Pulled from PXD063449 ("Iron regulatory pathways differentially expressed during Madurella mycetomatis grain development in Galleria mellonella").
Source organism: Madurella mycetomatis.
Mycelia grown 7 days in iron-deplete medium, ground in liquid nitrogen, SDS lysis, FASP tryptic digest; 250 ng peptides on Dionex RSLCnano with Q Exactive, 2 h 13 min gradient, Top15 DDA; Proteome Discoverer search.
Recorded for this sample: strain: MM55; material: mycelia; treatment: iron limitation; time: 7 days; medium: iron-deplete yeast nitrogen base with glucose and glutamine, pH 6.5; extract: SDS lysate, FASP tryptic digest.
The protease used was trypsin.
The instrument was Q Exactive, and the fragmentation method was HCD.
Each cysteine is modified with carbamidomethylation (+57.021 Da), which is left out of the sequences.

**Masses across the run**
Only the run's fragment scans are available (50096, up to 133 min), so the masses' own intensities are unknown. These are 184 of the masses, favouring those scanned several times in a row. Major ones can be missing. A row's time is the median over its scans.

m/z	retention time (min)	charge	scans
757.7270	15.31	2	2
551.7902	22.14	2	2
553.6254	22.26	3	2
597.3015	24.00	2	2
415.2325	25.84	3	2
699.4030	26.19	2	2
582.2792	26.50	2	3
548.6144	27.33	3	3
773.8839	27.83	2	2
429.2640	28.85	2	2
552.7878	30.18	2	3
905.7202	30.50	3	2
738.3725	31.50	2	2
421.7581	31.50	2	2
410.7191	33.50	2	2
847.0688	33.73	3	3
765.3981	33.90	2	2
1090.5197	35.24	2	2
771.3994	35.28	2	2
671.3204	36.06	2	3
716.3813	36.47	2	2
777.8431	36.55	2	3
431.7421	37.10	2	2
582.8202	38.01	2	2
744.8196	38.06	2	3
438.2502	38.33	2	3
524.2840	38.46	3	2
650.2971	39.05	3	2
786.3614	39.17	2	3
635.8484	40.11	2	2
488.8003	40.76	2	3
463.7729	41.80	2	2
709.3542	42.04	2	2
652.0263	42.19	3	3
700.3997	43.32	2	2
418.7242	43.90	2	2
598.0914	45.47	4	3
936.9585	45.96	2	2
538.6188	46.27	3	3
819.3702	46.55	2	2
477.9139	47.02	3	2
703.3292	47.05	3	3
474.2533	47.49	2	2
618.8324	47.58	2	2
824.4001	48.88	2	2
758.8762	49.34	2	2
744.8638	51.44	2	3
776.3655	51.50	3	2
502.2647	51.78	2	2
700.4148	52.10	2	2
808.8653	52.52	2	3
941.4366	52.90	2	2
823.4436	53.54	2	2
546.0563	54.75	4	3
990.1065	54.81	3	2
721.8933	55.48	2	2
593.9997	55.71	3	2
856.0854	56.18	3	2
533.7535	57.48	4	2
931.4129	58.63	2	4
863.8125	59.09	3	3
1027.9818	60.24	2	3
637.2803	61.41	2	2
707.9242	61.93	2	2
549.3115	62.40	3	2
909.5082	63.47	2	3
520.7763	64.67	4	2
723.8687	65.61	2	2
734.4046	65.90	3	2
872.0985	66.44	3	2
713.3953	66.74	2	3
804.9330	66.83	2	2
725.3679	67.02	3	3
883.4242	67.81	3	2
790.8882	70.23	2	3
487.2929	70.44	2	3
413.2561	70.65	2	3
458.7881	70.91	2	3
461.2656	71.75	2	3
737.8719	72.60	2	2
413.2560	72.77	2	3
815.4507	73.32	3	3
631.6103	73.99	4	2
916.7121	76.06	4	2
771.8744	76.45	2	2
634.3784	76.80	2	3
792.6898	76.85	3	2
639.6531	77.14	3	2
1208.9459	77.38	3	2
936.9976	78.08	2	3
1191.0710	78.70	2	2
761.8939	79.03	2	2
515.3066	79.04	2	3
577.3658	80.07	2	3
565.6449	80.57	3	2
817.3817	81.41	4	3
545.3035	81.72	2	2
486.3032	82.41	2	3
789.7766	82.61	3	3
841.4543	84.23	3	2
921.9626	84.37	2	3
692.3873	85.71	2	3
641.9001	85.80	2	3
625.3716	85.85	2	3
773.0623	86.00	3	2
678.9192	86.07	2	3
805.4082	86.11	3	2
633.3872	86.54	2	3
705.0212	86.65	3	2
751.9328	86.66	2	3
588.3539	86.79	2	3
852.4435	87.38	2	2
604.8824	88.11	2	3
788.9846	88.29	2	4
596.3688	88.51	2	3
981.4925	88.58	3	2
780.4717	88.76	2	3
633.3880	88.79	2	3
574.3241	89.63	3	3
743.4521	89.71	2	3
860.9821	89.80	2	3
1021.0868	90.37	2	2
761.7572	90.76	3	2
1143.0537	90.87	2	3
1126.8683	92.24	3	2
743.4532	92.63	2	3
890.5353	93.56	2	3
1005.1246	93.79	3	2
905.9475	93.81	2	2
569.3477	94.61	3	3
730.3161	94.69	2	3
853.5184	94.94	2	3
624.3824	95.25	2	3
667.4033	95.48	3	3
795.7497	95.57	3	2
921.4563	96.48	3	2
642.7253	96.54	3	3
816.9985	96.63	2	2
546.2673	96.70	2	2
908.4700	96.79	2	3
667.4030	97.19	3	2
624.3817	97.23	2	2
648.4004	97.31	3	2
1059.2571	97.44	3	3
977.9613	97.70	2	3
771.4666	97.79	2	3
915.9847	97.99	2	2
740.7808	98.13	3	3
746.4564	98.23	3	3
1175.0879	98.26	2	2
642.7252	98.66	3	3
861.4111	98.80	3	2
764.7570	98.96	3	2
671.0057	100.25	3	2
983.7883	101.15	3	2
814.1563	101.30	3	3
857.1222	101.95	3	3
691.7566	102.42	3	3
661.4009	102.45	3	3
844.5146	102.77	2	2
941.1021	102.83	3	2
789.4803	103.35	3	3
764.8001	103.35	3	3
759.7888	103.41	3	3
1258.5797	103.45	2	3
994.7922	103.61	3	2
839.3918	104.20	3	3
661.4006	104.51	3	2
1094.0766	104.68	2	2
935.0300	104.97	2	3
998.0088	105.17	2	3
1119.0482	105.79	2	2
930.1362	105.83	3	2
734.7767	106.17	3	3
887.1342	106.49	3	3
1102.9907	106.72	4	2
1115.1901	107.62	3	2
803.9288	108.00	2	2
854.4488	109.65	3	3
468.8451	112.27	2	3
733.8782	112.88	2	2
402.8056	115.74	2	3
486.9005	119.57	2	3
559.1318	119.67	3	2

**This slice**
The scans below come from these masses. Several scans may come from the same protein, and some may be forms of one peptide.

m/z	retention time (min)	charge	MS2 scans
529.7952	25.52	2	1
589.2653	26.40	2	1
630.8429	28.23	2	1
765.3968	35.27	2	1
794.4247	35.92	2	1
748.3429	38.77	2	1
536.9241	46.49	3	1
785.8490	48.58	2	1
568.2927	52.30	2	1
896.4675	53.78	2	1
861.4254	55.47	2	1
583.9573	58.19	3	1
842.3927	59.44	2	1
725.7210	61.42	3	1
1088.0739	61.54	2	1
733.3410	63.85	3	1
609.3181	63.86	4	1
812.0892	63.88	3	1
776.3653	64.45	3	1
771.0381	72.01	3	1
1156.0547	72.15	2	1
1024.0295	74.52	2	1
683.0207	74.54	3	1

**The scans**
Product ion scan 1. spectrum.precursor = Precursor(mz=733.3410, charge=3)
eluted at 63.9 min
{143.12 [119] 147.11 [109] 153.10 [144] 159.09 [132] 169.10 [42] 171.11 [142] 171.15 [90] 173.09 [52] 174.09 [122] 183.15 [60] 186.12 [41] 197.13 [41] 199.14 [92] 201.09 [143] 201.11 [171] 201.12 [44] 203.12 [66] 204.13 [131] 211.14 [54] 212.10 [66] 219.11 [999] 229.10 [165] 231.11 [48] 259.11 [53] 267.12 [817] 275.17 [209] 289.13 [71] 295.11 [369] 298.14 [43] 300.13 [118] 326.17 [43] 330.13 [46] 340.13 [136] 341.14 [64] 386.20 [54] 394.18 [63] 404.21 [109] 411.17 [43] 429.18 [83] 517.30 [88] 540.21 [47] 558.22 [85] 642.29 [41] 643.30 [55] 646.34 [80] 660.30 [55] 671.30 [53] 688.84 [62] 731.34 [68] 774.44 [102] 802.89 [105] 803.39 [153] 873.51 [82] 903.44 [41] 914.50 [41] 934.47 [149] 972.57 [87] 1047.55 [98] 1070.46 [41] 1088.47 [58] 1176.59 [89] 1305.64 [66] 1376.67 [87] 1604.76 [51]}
Candidates:
- YMVAEPMAEELCKEIEAGK (99%)
Peak assignments: 147.11 [y(1)]; 186.12 [y(2)-H2O]; 204.13 [y(2)]; 267.12 [a(2)]; 275.17 [y(3)]; 295.11 [b(2)]; 298.14 [internal AEP]; 330.13 [internal AEE]; 386.20 [y(4)-H2O]; 394.18 [b(3)]; 404.21 [y(4)]; 429.18 [internal AEPM]; 517.30 [y(5)]; 558.22 [internal PMAEE]; 646.34 [y(6)]; 671.30 [internal PMAEEL]; 688.84 [y(12)^2]; 774.44 [y(7)]; 802.89 [y(14)^2]; 803.39 [y(14)^2 13C]; 934.47 [y(8)]; 1047.55 [y(9)]; 1176.59 [y(10)]; 1305.64 [y(11)]; 1376.67 [y(12)]; 1604.76 [y(14)]

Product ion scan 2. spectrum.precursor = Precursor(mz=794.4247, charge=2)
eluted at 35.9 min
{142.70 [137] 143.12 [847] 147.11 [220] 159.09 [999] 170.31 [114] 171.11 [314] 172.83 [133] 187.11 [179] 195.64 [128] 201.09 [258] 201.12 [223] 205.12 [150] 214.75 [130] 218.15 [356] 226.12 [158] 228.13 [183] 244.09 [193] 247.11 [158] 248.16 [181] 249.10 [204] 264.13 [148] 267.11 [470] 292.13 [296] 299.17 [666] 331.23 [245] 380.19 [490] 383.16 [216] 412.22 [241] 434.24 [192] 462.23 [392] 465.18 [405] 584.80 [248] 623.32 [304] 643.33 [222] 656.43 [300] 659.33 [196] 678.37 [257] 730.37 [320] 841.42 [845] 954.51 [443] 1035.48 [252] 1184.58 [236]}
Candidates:
- AVQYLHEIKDSVVS (65%)
Peak assignments: 143.12 [a(2)]; 171.11 [b(2)]; 187.11 [y(2)-H2O]; 205.12 [y(2)]; 299.17 [b(3)]; 380.19 [internal LHE]; 434.24 [a(4)]; 462.23 [b(4)]; 841.42 [b(7)]; 954.51 [b(8)]

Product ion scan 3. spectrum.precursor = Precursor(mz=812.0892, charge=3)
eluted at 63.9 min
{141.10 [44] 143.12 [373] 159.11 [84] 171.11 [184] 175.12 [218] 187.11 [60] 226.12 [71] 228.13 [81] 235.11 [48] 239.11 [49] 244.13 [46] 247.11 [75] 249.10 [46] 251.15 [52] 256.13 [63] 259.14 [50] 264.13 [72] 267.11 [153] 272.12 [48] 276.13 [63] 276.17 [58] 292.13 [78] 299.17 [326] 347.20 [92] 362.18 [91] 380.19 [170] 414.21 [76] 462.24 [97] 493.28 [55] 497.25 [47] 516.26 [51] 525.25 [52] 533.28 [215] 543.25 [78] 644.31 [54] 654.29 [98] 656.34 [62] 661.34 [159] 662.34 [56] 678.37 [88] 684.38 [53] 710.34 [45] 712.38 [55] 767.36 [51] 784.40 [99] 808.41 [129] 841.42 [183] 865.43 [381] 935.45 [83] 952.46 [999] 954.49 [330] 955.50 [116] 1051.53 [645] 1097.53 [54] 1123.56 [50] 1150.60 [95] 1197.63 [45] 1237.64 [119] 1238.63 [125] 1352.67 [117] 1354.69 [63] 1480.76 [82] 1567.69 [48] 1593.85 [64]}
Candidates:
- AVQYLHEIKDSVVSGFQWATR (99%)
Peak assignments: 143.12 [a(2)]; 159.11 [internal SV-CO]; 171.11 [b(2)]; 175.12 [y(1)]; 187.11 [internal SV]; 228.13 [internal VQ]; 239.11 [internal HE-CO]; 244.13 [internal KD]; 249.10 [internal HE-H2O]; 251.15 [internal LH]; 259.14 [y(2)-NH3]; 264.13 [internal QY-CO]; 267.11 [internal HE]; 276.13 [internal FQ]; 276.17 [y(2)]; 292.13 [internal QY]; 299.17 [b(3)]; 347.20 [y(3)]; 362.18 [internal LHE-H2O]; 380.19 [internal LHE]; 414.21 [internal YLH]; 462.24 [b(4)]; 516.26 [y(4)-NH3]; 533.28 [y(4)]; 543.25 [internal YLHE]; 644.31 [y(5)-NH3]; 661.34 [y(5)]; 684.38 [a(6)]; 712.38 [b(6)]; 808.41 [y(6)]; 841.42 [b(7)]; 865.43 [y(7)]; 935.45 [y(8)-NH3]; 952.46 [y(8)]; 1051.53 [y(9)]; 1123.56 [y(19)-H2O^2]; 1150.60 [y(10)]; 1197.63 [b(10)]; 1237.64 [y(11)]; 1238.63 [y(11) 13C]; 1352.67 [y(12)]; 1480.76 [y(13)]; 1593.85 [y(14)]

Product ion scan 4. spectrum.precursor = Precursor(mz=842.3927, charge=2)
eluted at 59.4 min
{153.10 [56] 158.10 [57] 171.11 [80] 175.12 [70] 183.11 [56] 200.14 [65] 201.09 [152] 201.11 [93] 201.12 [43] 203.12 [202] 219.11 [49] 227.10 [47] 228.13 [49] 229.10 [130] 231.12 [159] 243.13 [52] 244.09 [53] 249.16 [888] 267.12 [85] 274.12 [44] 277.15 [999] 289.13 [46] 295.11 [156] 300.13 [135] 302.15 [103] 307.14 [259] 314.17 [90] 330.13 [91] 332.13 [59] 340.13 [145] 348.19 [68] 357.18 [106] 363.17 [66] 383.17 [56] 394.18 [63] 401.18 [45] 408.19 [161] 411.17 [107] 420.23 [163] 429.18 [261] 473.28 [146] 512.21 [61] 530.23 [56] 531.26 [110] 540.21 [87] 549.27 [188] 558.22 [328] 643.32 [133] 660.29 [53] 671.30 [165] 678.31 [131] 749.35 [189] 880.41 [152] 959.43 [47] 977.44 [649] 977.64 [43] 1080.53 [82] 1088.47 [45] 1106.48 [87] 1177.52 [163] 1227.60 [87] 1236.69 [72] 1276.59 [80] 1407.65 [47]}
Candidates:
- LYMVAEPMAEELCK (99%)
Peak assignments: 171.11 [internal VA]; 201.09 [internal AE]; 201.11 [internal PM-CO]; 203.12 [internal MV-CO]; 227.10 [internal EP]; 229.10 [internal PM]; 231.12 [internal MV]; 243.13 [internal EL]; 249.16 [a(2)]; 267.12 [internal YM-CO]; 274.12 [internal LC]; 277.15 [b(2)]; 289.13 [y(2)-H2O]; 295.11 [internal YM]; 302.15 [internal MVA]; 307.14 [y(2)]; 330.13 [internal AEE]; 332.13 [internal MAE]; 394.18 [internal YMV]; 408.19 [b(3)]; 420.23 [y(3)]; 429.18 [internal AEPM]; 531.26 [y(4)-H2O]; 549.27 [y(4)]; 558.22 [internal PMAEE]; 671.30 [internal PMAEEL]; 678.31 [y(5)]; 749.35 [y(6)]; 959.43 [y(8)-H2O]; 977.44 [y(8)]; 1088.47 [y(9)-H2O]; 1106.48 [y(9)]; 1177.52 [y(10)]; 1276.59 [y(11)]

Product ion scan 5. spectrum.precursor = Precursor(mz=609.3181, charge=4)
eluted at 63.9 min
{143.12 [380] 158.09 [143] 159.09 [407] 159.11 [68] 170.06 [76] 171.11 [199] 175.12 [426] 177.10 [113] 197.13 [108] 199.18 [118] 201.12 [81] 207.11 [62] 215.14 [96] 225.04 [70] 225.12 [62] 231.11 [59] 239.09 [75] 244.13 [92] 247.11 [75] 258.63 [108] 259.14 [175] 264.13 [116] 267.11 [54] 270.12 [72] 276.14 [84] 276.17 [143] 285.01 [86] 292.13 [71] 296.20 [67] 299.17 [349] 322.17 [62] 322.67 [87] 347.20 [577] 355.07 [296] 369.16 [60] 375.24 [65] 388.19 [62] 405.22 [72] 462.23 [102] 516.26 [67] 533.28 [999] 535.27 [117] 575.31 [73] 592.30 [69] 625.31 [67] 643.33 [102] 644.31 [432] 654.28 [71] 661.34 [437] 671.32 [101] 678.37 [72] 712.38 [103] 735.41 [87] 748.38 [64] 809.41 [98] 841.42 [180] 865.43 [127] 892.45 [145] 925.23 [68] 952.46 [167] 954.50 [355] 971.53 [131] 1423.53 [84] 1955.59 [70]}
The same neutral mass as scan 3, at another charge and at about the same time. Shared peaks include scan 3's b(7), y(1), y(2), y(3), y(4), y(5), y(7) and y(8).
Candidates:
- AVQYLHEIKDSVVSGFQWATR (99%)
Peak assignments: 143.12 [a(2)]; 158.09 [y(1)-NH3]; 159.09 [W immonium]; 171.11 [b(2)]; 175.12 [y(1)]; 244.13 [internal KD]; 258.63 [y(4)-NH3^2]; 259.14 [y(2)-NH3]; 264.13 [internal QY-CO]; 267.11 [internal HE]; 276.14 [internal FQ]; 276.17 [y(2)]; 292.13 [internal QY]; 299.17 [b(3)]; 322.17 [y(5)-H2O^2]; 347.20 [y(3)]; 462.23 [b(4)]; 516.26 [y(4)-NH3]; 533.28 [y(4)]; 643.33 [y(5)-H2O]; 644.31 [y(5)-NH3]; 661.34 [y(5)]; 712.38 [b(6)]; 841.42 [b(7)]; 865.43 [y(7)]; 952.46 [y(8)]; 954.50 [b(8)]

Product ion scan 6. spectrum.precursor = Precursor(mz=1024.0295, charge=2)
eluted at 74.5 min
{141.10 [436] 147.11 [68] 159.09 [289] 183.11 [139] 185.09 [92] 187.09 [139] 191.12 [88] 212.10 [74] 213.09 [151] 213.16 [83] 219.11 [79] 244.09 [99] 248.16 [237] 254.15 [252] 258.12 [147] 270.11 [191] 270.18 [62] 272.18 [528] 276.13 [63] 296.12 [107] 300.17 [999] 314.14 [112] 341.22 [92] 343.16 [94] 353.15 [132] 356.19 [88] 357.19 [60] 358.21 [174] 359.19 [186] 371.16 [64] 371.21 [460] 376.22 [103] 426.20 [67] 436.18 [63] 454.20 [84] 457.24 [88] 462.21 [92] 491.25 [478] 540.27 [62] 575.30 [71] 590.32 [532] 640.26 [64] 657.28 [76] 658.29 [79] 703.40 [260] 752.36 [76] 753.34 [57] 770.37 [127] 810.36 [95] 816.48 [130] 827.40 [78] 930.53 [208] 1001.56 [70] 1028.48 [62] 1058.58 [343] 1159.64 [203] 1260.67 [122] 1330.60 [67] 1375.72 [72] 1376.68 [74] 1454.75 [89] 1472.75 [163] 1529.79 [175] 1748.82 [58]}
Candidates:
- IWAFGPDTTGANLIVDQTK (99%)
Peak assignments: 147.11 [y(1)]; 159.09 [W immonium]; 185.09 [internal PD-CO]; 191.12 [internal AF-CO]; 213.09 [internal PD]; 213.16 [internal IV]; 219.11 [internal AF]; 244.09 [internal DQ]; 248.16 [y(2)]; 258.12 [internal WA]; 270.11 [internal GPD]; 272.18 [a(2)]; 276.13 [internal AFG]; 296.12 [internal PDT-H2O]; 300.17 [b(2)]; 314.14 [internal PDT]; 341.22 [internal NLI]; 343.16 [internal VDQ]; 356.19 [internal GANL]; 358.21 [y(3)-H2O]; 359.19 [y(3)-NH3]; 371.21 [b(3)]; 376.22 [y(3)]; 462.21 [internal WAFG]; 491.25 [y(4)]; 575.30 [b(5)]; 590.32 [y(5)]; 703.40 [y(6)]; 816.48 [y(7)]; 930.53 [y(8)]; 1001.56 [y(9)]; 1028.48 [b(10)-H2O]; 1058.58 [y(10)]; 1159.64 [y(11)]; 1260.67 [y(12)]; 1375.72 [y(13)]; 1454.75 [y(14)-H2O]; 1472.75 [y(14)]; 1529.79 [y(15)]

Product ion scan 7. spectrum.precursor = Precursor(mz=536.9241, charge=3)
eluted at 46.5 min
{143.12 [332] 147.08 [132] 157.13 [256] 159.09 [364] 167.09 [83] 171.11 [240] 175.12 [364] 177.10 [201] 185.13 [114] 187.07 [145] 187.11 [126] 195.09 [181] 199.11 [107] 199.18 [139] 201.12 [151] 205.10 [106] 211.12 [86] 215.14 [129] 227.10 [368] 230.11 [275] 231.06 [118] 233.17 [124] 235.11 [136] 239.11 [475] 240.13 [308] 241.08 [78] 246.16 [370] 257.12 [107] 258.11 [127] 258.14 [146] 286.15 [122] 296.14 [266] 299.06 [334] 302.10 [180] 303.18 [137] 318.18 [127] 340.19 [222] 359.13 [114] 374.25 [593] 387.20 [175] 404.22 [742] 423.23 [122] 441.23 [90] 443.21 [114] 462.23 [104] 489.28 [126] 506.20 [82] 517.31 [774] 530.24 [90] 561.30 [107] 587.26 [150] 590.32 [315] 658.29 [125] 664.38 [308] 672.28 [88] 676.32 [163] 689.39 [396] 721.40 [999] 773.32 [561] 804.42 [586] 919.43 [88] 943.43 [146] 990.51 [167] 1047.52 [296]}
Candidates:
- LADDFGWDVTDARK (99%)
Peak assignments: 157.13 [a(2)]; 159.09 [W immonium]; 185.13 [b(2)]; 302.10 [internal ADD]; 374.25 [y(3)]; 489.28 [y(4)]; 506.20 [internal DFGW]; 590.32 [y(5)]; 689.39 [y(6)]; 804.42 [y(7)]; 990.51 [y(8)]; 1047.52 [y(9)]

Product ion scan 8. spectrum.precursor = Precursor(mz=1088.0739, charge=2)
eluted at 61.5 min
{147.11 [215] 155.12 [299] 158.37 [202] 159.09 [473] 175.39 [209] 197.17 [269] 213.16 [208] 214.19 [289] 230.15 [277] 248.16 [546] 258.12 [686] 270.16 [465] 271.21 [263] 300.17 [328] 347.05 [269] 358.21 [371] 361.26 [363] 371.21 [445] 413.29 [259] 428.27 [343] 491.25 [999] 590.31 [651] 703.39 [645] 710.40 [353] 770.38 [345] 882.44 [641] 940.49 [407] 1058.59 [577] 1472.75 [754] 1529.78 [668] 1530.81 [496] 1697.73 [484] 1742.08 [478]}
Relative to scan 6, the neutral mass is about 128.09 Da heavier. Shared peaks include scan 6's y(1), y(2), y(4), y(5), y(10) and y(15). Shifted by that mass: that scan's b(2) to 428.27 (b(3) here), b(5) to 703.39 (b(6) here).
Candidates:
- KIWAFGPDTTGANLIVDQTK (90%)
Peak assignments: 147.11 [y(1)]; 159.09 [W immonium]; 214.19 [a(2)]; 230.15 [y(2)-H2O]; 248.16 [y(2)]; 258.12 [internal WA]; 300.17 [internal IW]; 358.21 [y(3)-H2O]; 371.21 [internal IWA]; 428.27 [b(3)]; 491.25 [y(4)]; 590.31 [y(5)]; 703.39 [b(6)]; 1058.59 [y(10)]; 1472.75 [b(14)]; 1529.78 [y(15)]

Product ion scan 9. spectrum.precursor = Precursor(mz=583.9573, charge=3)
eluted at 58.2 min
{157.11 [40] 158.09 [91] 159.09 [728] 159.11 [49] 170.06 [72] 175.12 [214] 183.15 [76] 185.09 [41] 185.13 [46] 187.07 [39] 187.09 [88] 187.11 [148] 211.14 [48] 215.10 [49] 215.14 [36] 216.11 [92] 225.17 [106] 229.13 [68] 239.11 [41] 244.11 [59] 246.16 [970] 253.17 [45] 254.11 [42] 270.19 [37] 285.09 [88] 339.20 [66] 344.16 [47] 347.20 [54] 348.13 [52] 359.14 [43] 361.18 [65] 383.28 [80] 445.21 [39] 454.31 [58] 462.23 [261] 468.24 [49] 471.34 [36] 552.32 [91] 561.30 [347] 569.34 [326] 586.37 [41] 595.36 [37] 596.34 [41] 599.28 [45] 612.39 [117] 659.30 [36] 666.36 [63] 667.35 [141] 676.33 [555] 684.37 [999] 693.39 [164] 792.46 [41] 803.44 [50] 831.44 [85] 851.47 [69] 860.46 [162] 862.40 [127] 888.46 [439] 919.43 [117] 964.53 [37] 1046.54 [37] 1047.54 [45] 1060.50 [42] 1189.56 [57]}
Candidates:
- RILADDFGWDVTDAR (99%)
Peak assignments: 157.11 [y(1)-H2O]; 158.09 [y(1)-NH3]; 159.09 [W immonium]; 175.12 [y(1)]; 185.13 [internal LA]; 187.07 [internal AD]; 187.11 [internal DV-CO]; 215.10 [internal DV]; 216.11 [internal GW-CO]; 229.13 [y(2)-NH3]; 244.11 [internal GW]; 246.16 [y(2)]; 253.17 [b(2)-NH3]; 270.19 [b(2)]; 344.16 [y(3)-NH3]; 359.14 [internal GWD]; 361.18 [y(3)]; 383.28 [b(3)]; 445.21 [y(4)-NH3]; 454.31 [b(4)]; 462.23 [y(4)]; 552.32 [b(5)-NH3]; 561.30 [y(5)]; 569.34 [b(5)]; 659.30 [y(6)-NH3]; 666.36 [b(6)-H2O]; 667.35 [b(6)-NH3]; 676.33 [y(6)]; 684.37 [b(6)]; 803.44 [a(7)]; 831.44 [b(7)]; 860.46 [a(8)]; 862.40 [y(7)]; 888.46 [b(8)]; 919.43 [y(8)]; 1189.56 [b(10)]

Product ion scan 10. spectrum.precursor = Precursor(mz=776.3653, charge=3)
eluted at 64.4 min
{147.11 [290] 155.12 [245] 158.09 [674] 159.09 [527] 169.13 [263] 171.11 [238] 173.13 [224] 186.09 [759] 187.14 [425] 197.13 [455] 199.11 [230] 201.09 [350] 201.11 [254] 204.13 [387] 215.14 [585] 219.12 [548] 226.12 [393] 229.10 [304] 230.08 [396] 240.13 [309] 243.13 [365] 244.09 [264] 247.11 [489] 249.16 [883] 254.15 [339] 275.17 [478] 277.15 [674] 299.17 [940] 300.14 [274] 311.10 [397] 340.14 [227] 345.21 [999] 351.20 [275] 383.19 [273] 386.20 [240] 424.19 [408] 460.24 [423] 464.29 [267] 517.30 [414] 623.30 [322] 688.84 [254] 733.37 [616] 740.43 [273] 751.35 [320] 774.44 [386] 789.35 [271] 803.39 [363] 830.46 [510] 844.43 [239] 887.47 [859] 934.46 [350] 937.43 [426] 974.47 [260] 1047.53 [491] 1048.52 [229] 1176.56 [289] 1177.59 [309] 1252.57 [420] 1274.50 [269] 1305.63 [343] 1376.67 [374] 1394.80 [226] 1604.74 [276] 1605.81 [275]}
Against scan 1, this peptide measures about 129.07 Da heavier. Recurring here: that scan's y(3), y(5), y(7), y(8), y(9), y(11), y(12) and y(12)^2. Moved by the same mass: that scan's b(2) to 424.19 (b(3) here).
Candidates:
- LYM(ox)VAEPMAEELCKEIEAGK (90%)
Peak assignments: 147.11 [y(1)]; 204.13 [y(2)]; 249.16 [a(2)]; 275.17 [y(3)]; 277.15 [b(2)]; 300.14 [internal PMA]; 386.20 [y(4)-H2O]; 424.19 [b(3)]; 517.30 [y(5)]; 688.84 [y(12)^2]; 774.44 [y(7)]; 934.46 [y(8)]; 1047.53 [y(9)]; 1305.63 [y(11)]; 1376.67 [y(12)]

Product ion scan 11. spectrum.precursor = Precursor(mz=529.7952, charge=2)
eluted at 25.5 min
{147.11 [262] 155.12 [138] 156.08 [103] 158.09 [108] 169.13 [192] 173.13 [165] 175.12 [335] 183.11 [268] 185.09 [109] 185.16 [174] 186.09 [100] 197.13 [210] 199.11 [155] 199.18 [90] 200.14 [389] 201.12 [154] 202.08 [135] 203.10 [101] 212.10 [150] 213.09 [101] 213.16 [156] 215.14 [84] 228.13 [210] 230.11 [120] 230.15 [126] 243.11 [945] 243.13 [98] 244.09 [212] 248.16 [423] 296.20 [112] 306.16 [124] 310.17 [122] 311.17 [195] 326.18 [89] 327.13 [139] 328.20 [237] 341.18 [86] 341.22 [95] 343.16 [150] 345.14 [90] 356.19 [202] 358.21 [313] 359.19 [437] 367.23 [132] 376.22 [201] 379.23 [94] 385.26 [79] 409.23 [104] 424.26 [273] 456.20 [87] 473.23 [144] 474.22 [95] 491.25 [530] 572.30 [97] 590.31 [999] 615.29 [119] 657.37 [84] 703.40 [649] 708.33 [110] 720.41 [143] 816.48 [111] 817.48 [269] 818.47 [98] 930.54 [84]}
Against scan 6, this peptide measures about 988.47 Da lighter. Recurring here: scan 6's y(1), y(2), y(3), y(4), y(5), y(6) and y(7).
Candidates:
- GANLIVDQTK (99%)
Peak assignments: 147.11 [y(1)]; 158.09 [internal AN-CO]; 185.16 [internal IV-CO]; 186.09 [internal AN]; 200.14 [internal NL-CO]; 212.10 [internal QT-H2O]; 213.16 [internal IV]; 228.13 [internal NL]; 230.11 [internal QT]; 230.15 [y(2)-H2O]; 243.11 [b(3)]; 244.09 [internal DQ]; 248.16 [y(2)]; 327.13 [internal DQT-H2O]; 328.20 [a(4)]; 341.22 [internal NLI]; 343.16 [internal VDQ]; 345.14 [internal DQT]; 356.19 [b(4)]; 358.21 [y(3)-H2O]; 359.19 [y(3)-NH3]; 376.22 [y(3)]; 473.23 [y(4)-H2O]; 474.22 [y(4)-NH3]; 491.25 [y(4)]; 572.30 [y(5)-H2O]; 590.31 [y(5)]; 703.40 [y(6)]; 816.48 [y(7)]

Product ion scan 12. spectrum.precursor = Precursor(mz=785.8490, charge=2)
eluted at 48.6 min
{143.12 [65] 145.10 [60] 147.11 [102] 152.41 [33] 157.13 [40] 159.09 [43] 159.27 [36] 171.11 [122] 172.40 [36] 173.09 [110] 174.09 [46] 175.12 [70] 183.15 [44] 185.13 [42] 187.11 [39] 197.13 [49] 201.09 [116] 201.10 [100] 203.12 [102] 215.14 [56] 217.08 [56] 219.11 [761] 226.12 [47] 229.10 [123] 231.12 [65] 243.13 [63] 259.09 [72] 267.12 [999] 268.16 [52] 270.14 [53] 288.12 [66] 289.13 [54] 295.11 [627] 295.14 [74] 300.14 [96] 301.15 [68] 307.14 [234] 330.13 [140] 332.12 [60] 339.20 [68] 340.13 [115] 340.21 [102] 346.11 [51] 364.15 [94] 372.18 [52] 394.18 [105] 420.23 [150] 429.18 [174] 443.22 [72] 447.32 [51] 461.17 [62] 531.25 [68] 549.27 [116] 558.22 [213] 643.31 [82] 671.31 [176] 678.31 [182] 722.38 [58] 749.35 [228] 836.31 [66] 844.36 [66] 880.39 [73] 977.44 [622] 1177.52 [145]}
Relative to scan 4, the neutral mass is about 113.09 Da lighter. Shared peaks include scan 4's y(2), y(3), y(4), y(5), y(6), y(8) and y(10). Moved by the same mass: scan 4's b(3) to 295.11 (b(2) here).
Candidates:
- YMVAEPMAEELCK (99%)
Peak assignments: 143.12 [internal VA-CO]; 147.11 [y(1)]; 171.11 [internal VA]; 173.09 [internal AE-CO]; 201.09 [internal AE]; 203.12 [internal MV-CO]; 215.14 [internal EL-CO]; 231.12 [internal MV]; 243.13 [internal EL]; 259.09 [internal EE]; 267.12 [a(2)]; 295.11 [b(2)]; 300.14 [internal PMA]; 307.14 [y(2)]; 330.13 [internal AEE]; 372.18 [internal EEL]; 394.18 [b(3)]; 420.23 [y(3)]; 429.18 [internal AEPM]; 461.17 [internal MAEE]; 531.25 [y(4)-H2O]; 549.27 [y(4)]; 558.22 [internal PMAEE]; 671.31 [internal PMAEEL]; 678.31 [y(5)]; 749.35 [y(6)]; 880.39 [y(7)]; 977.44 [y(8)]; 1177.52 [y(10)]

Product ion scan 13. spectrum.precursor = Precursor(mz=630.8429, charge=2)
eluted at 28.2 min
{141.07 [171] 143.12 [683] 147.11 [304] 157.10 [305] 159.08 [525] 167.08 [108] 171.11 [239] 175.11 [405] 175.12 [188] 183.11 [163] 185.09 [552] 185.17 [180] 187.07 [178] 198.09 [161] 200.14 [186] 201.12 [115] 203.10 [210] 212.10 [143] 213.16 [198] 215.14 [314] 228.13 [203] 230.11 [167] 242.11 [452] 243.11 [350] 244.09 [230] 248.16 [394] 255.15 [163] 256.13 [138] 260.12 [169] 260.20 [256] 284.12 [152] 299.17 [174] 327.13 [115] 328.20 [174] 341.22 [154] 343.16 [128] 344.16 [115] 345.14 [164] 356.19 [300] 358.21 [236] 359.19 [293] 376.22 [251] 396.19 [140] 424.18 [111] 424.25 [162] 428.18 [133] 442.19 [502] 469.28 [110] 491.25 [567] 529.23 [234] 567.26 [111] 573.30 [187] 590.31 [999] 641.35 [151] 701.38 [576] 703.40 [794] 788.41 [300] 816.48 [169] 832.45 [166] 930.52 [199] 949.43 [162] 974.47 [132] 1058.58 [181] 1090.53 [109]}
Compared with scan 11, this peptide measures about 202.10 Da heavier. Recurring here: scan 11's y(1), y(2), y(3), y(4), y(5), y(6) and y(7).
Candidates:
- TTGANLIVDQTK (99%)
Peak assignments: 147.11 [y(1)]; 175.11 [a(2)]; 185.09 [b(2)-H2O]; 203.10 [b(2)]; 212.10 [internal TGA-H2O]; 230.11 [internal TGA]; 242.11 [b(3)-H2O]; 243.11 [internal GAN]; 248.16 [y(2)]; 260.12 [b(3)]; 299.17 [internal ANL]; 327.13 [internal DQT-H2O]; 341.22 [internal NLI]; 343.16 [internal VDQ]; 344.16 [internal TGAN]; 345.14 [internal DQT]; 356.19 [internal GANL]; 358.21 [y(3)-H2O]; 359.19 [y(3)-NH3]; 376.22 [y(3)]; 428.18 [b(5)-NH3]; 491.25 [y(4)]; 590.31 [y(5)]; 703.40 [y(6)]; 816.48 [y(7)]; 930.52 [y(8)]; 1058.58 [y(10)]

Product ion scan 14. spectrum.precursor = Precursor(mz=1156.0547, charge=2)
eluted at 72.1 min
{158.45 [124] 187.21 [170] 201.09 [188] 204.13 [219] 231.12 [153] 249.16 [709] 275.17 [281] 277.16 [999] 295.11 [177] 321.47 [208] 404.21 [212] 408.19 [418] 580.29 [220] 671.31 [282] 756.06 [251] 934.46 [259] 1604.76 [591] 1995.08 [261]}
Compared with scan 10, the neutral mass is about 15.98 Da lighter. Recurring here: that scan's b(2), y(2), y(3) and y(8).
Candidates:
- LYMVAEPMAEELCKEIEAGK (90%)
Peak assignments: 201.09 [internal AE]; 204.13 [y(2)]; 231.12 [internal MV]; 249.16 [a(2)]; 275.17 [y(3)]; 277.16 [b(2)]; 295.11 [internal YM]; 404.21 [y(4)]; 408.19 [b(3)]; 580.29 [y(10)-NH3^2]; 671.31 [internal PMAEEL]; 934.46 [y(8)]; 1604.76 [y(14)]

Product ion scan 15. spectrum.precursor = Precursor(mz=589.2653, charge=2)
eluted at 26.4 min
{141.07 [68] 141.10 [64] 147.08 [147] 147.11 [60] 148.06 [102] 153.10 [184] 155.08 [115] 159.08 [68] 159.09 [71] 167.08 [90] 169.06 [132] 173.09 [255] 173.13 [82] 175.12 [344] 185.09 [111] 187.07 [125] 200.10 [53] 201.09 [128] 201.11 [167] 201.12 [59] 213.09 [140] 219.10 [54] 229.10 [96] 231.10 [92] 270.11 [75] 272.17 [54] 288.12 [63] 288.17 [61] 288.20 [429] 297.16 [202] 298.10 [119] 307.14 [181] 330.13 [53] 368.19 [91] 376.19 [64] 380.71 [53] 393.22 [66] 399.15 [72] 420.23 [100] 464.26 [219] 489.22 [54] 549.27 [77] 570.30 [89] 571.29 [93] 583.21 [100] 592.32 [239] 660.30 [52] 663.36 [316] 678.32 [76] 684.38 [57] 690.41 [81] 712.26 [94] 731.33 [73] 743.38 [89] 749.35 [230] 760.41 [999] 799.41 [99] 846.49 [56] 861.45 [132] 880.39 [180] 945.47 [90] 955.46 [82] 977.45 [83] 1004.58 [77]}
Compared with scan 12, the neutral mass is about 393.17 Da lighter. Recurring here: scan 12's y(1), y(2), y(3), y(4), y(5), y(6), y(7) and y(8).
Candidates:
- AEPMAEELCK (99%)
Peak assignments: 147.11 [y(1)]; 173.09 [a(2)]; 201.09 [b(2)]; 307.14 [y(2)]; 420.23 [y(3)]; 489.22 [y(8)^2]; 549.27 [y(4)]; 660.30 [y(5)-H2O]; 678.32 [y(5)]; 749.35 [y(6)]; 880.39 [y(7)]; 977.45 [y(8)]

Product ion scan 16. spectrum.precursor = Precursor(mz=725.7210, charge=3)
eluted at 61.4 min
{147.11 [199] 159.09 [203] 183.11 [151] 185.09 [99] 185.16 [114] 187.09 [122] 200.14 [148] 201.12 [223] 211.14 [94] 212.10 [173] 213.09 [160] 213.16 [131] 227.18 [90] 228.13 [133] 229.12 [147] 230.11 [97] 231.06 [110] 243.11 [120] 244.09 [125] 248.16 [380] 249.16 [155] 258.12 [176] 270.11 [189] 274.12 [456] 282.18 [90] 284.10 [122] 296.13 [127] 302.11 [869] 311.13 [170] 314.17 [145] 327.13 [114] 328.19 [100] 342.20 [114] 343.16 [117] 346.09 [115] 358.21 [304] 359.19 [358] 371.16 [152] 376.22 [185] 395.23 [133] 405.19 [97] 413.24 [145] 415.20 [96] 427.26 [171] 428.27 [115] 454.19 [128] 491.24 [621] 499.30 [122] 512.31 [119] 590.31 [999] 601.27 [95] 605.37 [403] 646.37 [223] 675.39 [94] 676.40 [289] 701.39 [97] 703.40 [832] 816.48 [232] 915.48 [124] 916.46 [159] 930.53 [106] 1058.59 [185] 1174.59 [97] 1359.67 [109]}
The same neutral mass as scan 8, in a different charge state and at about the same time. The peaks in common include scan 8's b(3), b(6), y(1), y(2), y(4), y(5) and y(10).
Candidates:
- KIWAFGPDTTGANLIVDQTK (99%)
Peak assignments: 147.11 [y(1)]; 159.09 [W immonium]; 185.09 [internal PD-CO]; 185.16 [internal IV-CO]; 200.14 [internal NL-CO]; 212.10 [internal QT-H2O]; 213.09 [internal PD]; 213.16 [internal IV]; 227.18 [internal LI]; 228.13 [internal NL]; 230.11 [internal QT]; 243.11 [internal GAN]; 244.09 [internal DQ]; 248.16 [y(2)]; 258.12 [internal WA]; 270.11 [internal GPD]; 328.19 [internal IVD]; 343.16 [internal VDQ]; 358.21 [y(3)-H2O]; 359.19 [y(3)-NH3]; 371.16 [internal GPDT]; 376.22 [y(3)]; 405.19 [internal WAF]; 428.27 [b(3)]; 491.24 [y(4)]; 499.30 [b(4)]; 590.31 [y(5)]; 646.37 [b(5)]; 675.39 [a(6)]; 703.40 [b(6)]; 816.48 [y(7)]; 915.48 [b(8)]; 930.53 [y(8)]; 1058.59 [y(10)]; 1174.59 [b(11)]; 1359.67 [b(13)]

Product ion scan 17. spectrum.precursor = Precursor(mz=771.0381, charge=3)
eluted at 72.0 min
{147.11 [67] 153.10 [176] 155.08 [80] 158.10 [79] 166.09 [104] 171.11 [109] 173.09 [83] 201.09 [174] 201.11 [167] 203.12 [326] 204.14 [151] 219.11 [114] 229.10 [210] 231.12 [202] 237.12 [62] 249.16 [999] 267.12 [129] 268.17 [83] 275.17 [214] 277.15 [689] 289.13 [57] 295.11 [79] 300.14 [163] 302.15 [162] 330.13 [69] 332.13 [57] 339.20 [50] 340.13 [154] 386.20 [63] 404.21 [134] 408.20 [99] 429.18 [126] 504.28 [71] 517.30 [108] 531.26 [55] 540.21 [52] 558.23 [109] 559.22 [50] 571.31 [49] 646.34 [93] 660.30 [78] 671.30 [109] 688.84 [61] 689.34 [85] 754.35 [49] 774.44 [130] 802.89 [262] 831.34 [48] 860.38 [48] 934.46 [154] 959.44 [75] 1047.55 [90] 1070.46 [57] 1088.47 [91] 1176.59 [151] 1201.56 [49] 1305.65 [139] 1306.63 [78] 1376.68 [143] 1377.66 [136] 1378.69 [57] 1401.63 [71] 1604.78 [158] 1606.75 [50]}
The same neutral mass as scan 14, in a different charge state and at about the same time. The peaks in common include scan 14's b(2), b(3), y(2), y(3), y(4), y(8) and y(14).
Candidates:
- LYMVAEPMAEELCKEIEAGK (99%)
Peak assignments: 147.11 [y(1)]; 171.11 [internal VA]; 173.09 [internal AE-CO]; 201.09 [internal AE]; 201.11 [internal PM-CO]; 203.12 [internal MV-CO]; 204.14 [y(2)]; 229.10 [internal PM]; 231.12 [internal MV]; 249.16 [a(2)]; 267.12 [internal YM-CO]; 275.17 [y(3)]; 277.15 [b(2)]; 289.13 [internal CK]; 295.11 [internal YM]; 300.14 [internal PMA]; 302.15 [internal MVA]; 330.13 [internal AEE]; 332.13 [internal MAE]; 386.20 [y(4)-H2O]; 404.21 [y(4)]; 408.20 [b(3)]; 429.18 [internal AEPM]; 517.30 [y(5)]; 531.26 [internal ELCK]; 558.23 [internal PMAEE]; 646.34 [y(6)]; 671.30 [internal PMAEEL]; 688.84 [y(12)^2]; 689.34 [b(6)-H2O]; 754.35 [y(13)^2]; 774.44 [y(7)]; 802.89 [y(14)^2]; 934.46 [y(8)]; 1047.55 [y(9)]; 1176.59 [y(10)]; 1305.65 [y(11)]; 1376.68 [y(12)]; 1377.66 [b(12)]; 1604.78 [y(14)]

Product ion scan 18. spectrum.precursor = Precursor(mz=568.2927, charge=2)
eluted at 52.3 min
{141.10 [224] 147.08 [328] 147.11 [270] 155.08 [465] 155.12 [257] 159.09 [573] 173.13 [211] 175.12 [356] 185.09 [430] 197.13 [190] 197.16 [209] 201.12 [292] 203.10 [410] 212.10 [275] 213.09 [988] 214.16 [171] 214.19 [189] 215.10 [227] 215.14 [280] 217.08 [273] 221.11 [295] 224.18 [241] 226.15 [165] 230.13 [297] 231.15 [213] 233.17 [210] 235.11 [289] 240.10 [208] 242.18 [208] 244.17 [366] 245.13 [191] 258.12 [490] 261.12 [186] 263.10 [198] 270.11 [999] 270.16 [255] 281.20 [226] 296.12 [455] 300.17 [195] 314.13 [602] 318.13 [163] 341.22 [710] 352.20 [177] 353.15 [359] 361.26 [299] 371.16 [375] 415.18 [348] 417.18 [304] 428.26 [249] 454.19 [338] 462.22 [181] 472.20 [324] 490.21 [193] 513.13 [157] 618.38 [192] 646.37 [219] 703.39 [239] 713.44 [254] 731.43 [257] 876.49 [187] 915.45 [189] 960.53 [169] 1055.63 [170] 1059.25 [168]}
Compared with scan 8, this peptide measures about 1039.56 Da lighter. Shared peaks include that scan's b(3) and b(6). Moved by the same mass: that scan's y(15) to 490.21 (y(5) here).
Candidates:
- KIWAFGPDTT (98%)
Peak assignments: 159.09 [W immonium]; 203.10 [y(2)-H2O]; 214.19 [a(2)]; 221.11 [y(2)]; 224.18 [b(2)-H2O]; 242.18 [b(2)]; 270.11 [internal GPD]; 296.12 [internal PDT-H2O]; 314.13 [internal PDT]; 318.13 [y(3)-H2O]; 352.20 [b(6)^2]; 371.16 [internal GPDT]; 415.18 [y(4)-H2O]; 417.18 [internal FGPD]; 428.26 [b(3)]; 462.22 [internal WAFG]; 472.20 [y(5)-H2O]; 490.21 [y(5)]; 618.38 [a(5)]; 646.37 [b(5)]; 703.39 [b(6)]

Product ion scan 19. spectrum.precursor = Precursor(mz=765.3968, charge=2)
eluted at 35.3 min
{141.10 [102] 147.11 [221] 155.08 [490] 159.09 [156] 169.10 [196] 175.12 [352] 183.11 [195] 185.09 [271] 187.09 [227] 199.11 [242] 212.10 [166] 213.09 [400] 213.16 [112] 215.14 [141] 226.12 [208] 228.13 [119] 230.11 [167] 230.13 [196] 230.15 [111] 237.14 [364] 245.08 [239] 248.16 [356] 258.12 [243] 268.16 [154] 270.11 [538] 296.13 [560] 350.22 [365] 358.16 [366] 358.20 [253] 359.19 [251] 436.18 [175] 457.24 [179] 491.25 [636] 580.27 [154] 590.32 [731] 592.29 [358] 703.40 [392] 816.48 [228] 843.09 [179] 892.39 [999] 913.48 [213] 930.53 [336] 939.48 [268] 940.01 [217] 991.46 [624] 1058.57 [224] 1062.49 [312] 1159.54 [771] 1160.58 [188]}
Against scan 13, the neutral mass is about 269.11 Da heavier. Shared peaks include that scan's y(1), y(2), y(4), y(5), y(6), y(7), y(8) and y(10).
Candidates:
- GPDTTGANLIVDQTK (99%)
Peak assignments: 147.11 [y(1)]; 155.08 [b(2)]; 212.10 [internal TGA-H2O]; 230.11 [internal TGA]; 230.15 [y(2)-H2O]; 248.16 [y(2)]; 270.11 [b(3)]; 358.20 [y(3)-H2O]; 359.19 [y(3)-NH3]; 491.25 [y(4)]; 590.32 [y(5)]; 703.40 [y(6)]; 816.48 [y(7)]; 930.53 [y(8)]; 1058.57 [y(10)]

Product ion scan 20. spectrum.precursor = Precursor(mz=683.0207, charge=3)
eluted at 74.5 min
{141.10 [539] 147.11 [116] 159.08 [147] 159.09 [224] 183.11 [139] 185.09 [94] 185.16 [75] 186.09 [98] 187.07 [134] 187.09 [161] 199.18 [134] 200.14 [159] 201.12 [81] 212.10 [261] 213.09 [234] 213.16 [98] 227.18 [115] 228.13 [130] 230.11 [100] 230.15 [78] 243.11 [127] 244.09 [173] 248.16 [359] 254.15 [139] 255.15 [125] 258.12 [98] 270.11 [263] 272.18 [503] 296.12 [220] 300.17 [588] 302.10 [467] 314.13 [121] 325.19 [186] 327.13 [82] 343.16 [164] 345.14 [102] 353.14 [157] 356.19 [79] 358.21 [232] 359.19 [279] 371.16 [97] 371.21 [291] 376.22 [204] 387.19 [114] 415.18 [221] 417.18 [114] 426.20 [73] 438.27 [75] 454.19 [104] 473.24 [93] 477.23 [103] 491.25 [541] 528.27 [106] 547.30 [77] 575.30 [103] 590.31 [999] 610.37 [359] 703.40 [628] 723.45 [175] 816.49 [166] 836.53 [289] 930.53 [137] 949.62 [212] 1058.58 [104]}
Same neutral mass as scan 6, in a different charge state and at about the same time. Shared peaks include scan 6's y(2), y(3), y(4), y(5), y(6), y(7), y(8) and y(10).
Candidates:
- IWAFGPDTTGANLIVDQTK (99%)
Peak assignments: 147.11 [y(1)]; 159.08 [internal TG]; 159.09 [W immonium]; 185.09 [internal PD-CO]; 185.16 [internal IV-CO]; 186.09 [internal AN]; 199.18 [internal LI-CO]; 200.14 [internal NL-CO]; 212.10 [internal QT-H2O]; 213.09 [internal PD]; 213.16 [internal IV]; 227.18 [internal LI]; 228.13 [internal NL]; 230.11 [internal QT]; 230.15 [y(2)-H2O]; 243.11 [internal GAN]; 244.09 [internal DQ]; 248.16 [y(2)]; 258.12 [internal WA]; 270.11 [internal GPD]; 272.18 [a(2)]; 296.12 [internal PDT-H2O]; 300.17 [b(2)]; 314.13 [internal PDT]; 327.13 [internal DQT-H2O]; 343.16 [internal VDQ]; 345.14 [internal DQT]; 356.19 [internal GANL]; 358.21 [y(3)-H2O]; 359.19 [y(3)-NH3]; 371.21 [b(3)]; 376.22 [y(3)]; 415.18 [internal PDTT]; 417.18 [internal FGPD]; 473.24 [y(4)-H2O]; 491.25 [y(4)]; 547.30 [a(5)]; 575.30 [b(5)]; 590.31 [y(5)]; 703.40 [y(6)]; 816.49 [y(7)]; 930.53 [y(8)]; 1058.58 [y(10)]

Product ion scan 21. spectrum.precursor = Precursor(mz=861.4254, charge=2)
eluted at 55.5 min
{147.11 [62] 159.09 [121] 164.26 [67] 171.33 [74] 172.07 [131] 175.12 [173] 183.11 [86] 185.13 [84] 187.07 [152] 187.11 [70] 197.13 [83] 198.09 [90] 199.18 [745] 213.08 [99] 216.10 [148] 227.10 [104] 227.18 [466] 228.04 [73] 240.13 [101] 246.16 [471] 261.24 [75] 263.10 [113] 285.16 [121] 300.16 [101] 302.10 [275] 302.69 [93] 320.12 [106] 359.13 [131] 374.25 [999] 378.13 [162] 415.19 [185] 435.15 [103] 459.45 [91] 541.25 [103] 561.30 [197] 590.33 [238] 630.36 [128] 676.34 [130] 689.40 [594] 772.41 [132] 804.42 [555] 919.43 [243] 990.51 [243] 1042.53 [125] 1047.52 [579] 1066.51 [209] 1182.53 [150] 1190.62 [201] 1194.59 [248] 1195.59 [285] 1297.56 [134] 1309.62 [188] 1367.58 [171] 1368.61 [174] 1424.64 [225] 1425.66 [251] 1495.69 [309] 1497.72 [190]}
Against scan 7, this peptide measures about 113.09 Da heavier. Recurring here: scan 7's y(3), y(5), y(6), y(7), y(8) and y(9).
Candidates:
- ILADDFGWDVTDARK (99%)
Peak assignments: 147.11 [y(1)]; 159.09 [W immonium]; 185.13 [internal LA]; 187.07 [internal AD]; 199.18 [a(2)]; 227.18 [b(2)]; 263.10 [internal DF]; 300.16 [internal LAD]; 302.10 [internal ADD]; 320.12 [internal DFG]; 374.25 [y(3)]; 378.13 [internal DDF]; 415.19 [internal LADD]; 435.15 [internal DDFG]; 590.33 [y(5)]; 689.40 [y(6)]; 804.42 [y(7)]; 990.51 [y(8)]; 1047.52 [y(9)]; 1194.59 [y(10)]; 1195.59 [y(10) 13C]; 1309.62 [y(11)]; 1424.64 [y(12)]; 1495.69 [y(13)]

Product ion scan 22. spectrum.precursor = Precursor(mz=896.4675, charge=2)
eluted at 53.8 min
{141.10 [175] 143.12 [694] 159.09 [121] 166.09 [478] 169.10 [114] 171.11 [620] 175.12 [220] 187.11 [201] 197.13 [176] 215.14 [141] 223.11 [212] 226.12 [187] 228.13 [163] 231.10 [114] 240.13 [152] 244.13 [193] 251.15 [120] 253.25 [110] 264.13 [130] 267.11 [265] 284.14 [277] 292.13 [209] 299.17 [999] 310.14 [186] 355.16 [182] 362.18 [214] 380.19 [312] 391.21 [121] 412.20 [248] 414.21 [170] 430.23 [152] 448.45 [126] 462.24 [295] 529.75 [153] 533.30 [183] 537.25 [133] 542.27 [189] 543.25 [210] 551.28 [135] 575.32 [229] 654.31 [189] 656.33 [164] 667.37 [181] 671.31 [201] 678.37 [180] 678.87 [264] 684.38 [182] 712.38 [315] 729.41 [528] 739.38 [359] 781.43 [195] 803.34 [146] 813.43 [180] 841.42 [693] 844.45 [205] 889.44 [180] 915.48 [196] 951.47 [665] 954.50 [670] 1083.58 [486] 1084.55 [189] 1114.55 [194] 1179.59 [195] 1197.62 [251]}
Compared with scan 5, this peptide measures about 642.32 Da lighter. Shared peaks include scan 5's b(2), b(3), b(4), b(6), b(7) and b(8). Moved by the same mass: scan 5's y(7) to 223.11 (y(2) here), y(8) to 310.14 (y(3) here).
Candidates:
- AVQYLHEIKDSVVSGF (99%)
Peak assignments: 143.12 [a(2)]; 166.09 [y(1)]; 171.11 [b(2)]; 223.11 [y(2)]; 226.12 [internal VSG-H2O]; 244.13 [internal VSG]; 292.13 [y(3)-H2O]; 299.17 [b(3)]; 310.14 [y(3)]; 362.18 [internal LHE-H2O]; 380.19 [internal LHE]; 414.21 [internal YLH]; 462.24 [b(4)]; 533.30 [b(9)-NH3^2]; 543.25 [internal YLHE]; 575.32 [b(5)]; 684.38 [a(6)]; 712.38 [b(6)]; 813.43 [a(7)]; 841.42 [b(7)]; 954.50 [b(8)]; 1197.62 [b(10)]

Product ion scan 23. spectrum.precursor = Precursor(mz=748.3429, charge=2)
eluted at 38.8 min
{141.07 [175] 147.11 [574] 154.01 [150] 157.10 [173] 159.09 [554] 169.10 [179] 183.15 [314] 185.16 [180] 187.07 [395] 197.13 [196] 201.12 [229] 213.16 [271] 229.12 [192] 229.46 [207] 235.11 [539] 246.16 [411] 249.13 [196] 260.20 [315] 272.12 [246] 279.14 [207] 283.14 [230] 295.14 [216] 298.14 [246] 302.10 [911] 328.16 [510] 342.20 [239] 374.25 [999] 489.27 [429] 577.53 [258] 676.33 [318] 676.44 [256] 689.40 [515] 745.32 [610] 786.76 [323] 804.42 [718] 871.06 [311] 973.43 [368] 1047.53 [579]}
Compared with scan 7, this peptide measures about 113.08 Da lighter. The peaks in common include scan 7's y(3), y(4), y(6), y(7) and y(9).
Candidates:
- ADDFGWDVTDARK (99%)
Peak assignments: 147.11 [y(1)]; 159.09 [W immonium]; 187.07 [b(2)]; 201.12 [internal VT]; 302.10 [b(3)]; 374.25 [y(3)]; 489.27 [y(4)]; 689.40 [y(6)]; 804.42 [y(7)]; 1047.53 [y(9)]

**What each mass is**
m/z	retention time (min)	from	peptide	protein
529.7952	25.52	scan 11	GANLIVDQTK	Elongation factor 2 (A0A175W8E2)
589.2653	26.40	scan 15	AEPMAEELCK	Elongation factor 2 (A0A175W8E2)
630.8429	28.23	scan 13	TTGANLIVDQTK	Elongation factor 2 (A0A175W8E2)
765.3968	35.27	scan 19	GPDTTGANLIVDQTK	Elongation factor 2 (A0A175W8E2)
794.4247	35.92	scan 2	AVQYLHEIKDSVVS (uncertain)	Elongation factor 2 (A0A175W8E2), if the peptide is right
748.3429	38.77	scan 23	ADDFGWDVTDARK	Elongation factor 2 (A0A175W8E2)
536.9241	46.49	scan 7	LADDFGWDVTDARK	Elongation factor 2 (A0A175W8E2)
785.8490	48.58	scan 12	YMVAEPMAEELCK	Elongation factor 2 (A0A175W8E2)
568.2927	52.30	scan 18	KIWAFGPDTT	Elongation factor 2 (A0A175W8E2)
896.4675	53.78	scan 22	AVQYLHEIKDSVVSGF	Elongation factor 2 (A0A175W8E2)
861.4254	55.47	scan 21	ILADDFGWDVTDARK	Elongation factor 2 (A0A175W8E2)
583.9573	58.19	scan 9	RILADDFGWDVTDAR	Elongation factor 2 (A0A175W8E2)
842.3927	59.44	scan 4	LYMVAEPMAEELCK	Elongation factor 2 (A0A175W8E2)
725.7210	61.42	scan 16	KIWAFGPDTTGANLIVDQTK	Elongation factor 2 (A0A175W8E2)
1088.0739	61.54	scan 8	KIWAFGPDTTGANLIVDQTK	Elongation factor 2 (A0A175W8E2)
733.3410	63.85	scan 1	YMVAEPMAEELCKEIEAGK	Elongation factor 2 (A0A175W8E2)
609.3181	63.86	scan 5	AVQYLHEIKDSVVSGFQWATR	Elongation factor 2 (A0A175W8E2)
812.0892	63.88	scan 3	AVQYLHEIKDSVVSGFQWATR	Elongation factor 2 (A0A175W8E2)
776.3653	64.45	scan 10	LYM(ox)VAEPMAEELCKEIEAGK	Elongation factor 2 (A0A175W8E2)
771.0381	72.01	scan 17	LYMVAEPMAEELCKEIEAGK	Elongation factor 2 (A0A175W8E2)
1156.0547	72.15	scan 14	LYMVAEPMAEELCKEIEAGK	Elongation factor 2 (A0A175W8E2)
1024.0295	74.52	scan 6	IWAFGPDTTGANLIVDQTK	Elongation factor 2 (A0A175W8E2)
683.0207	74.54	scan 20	IWAFGPDTTGANLIVDQTK	Elongation factor 2 (A0A175W8E2)

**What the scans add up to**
- Scans 1, 3, 4, 5, 6, 7, 8, 9, 10, 11, 12, 13, 14, 15, 16, 17, 18, 19, 20, 21, 22 and 23: 17 peptides of Elongation factor 2 (MMYC01_204380, A0A175W8E2). These scans cover residues 587-606 and 618-673 of its 846 residues. Scan 2 may belong here too.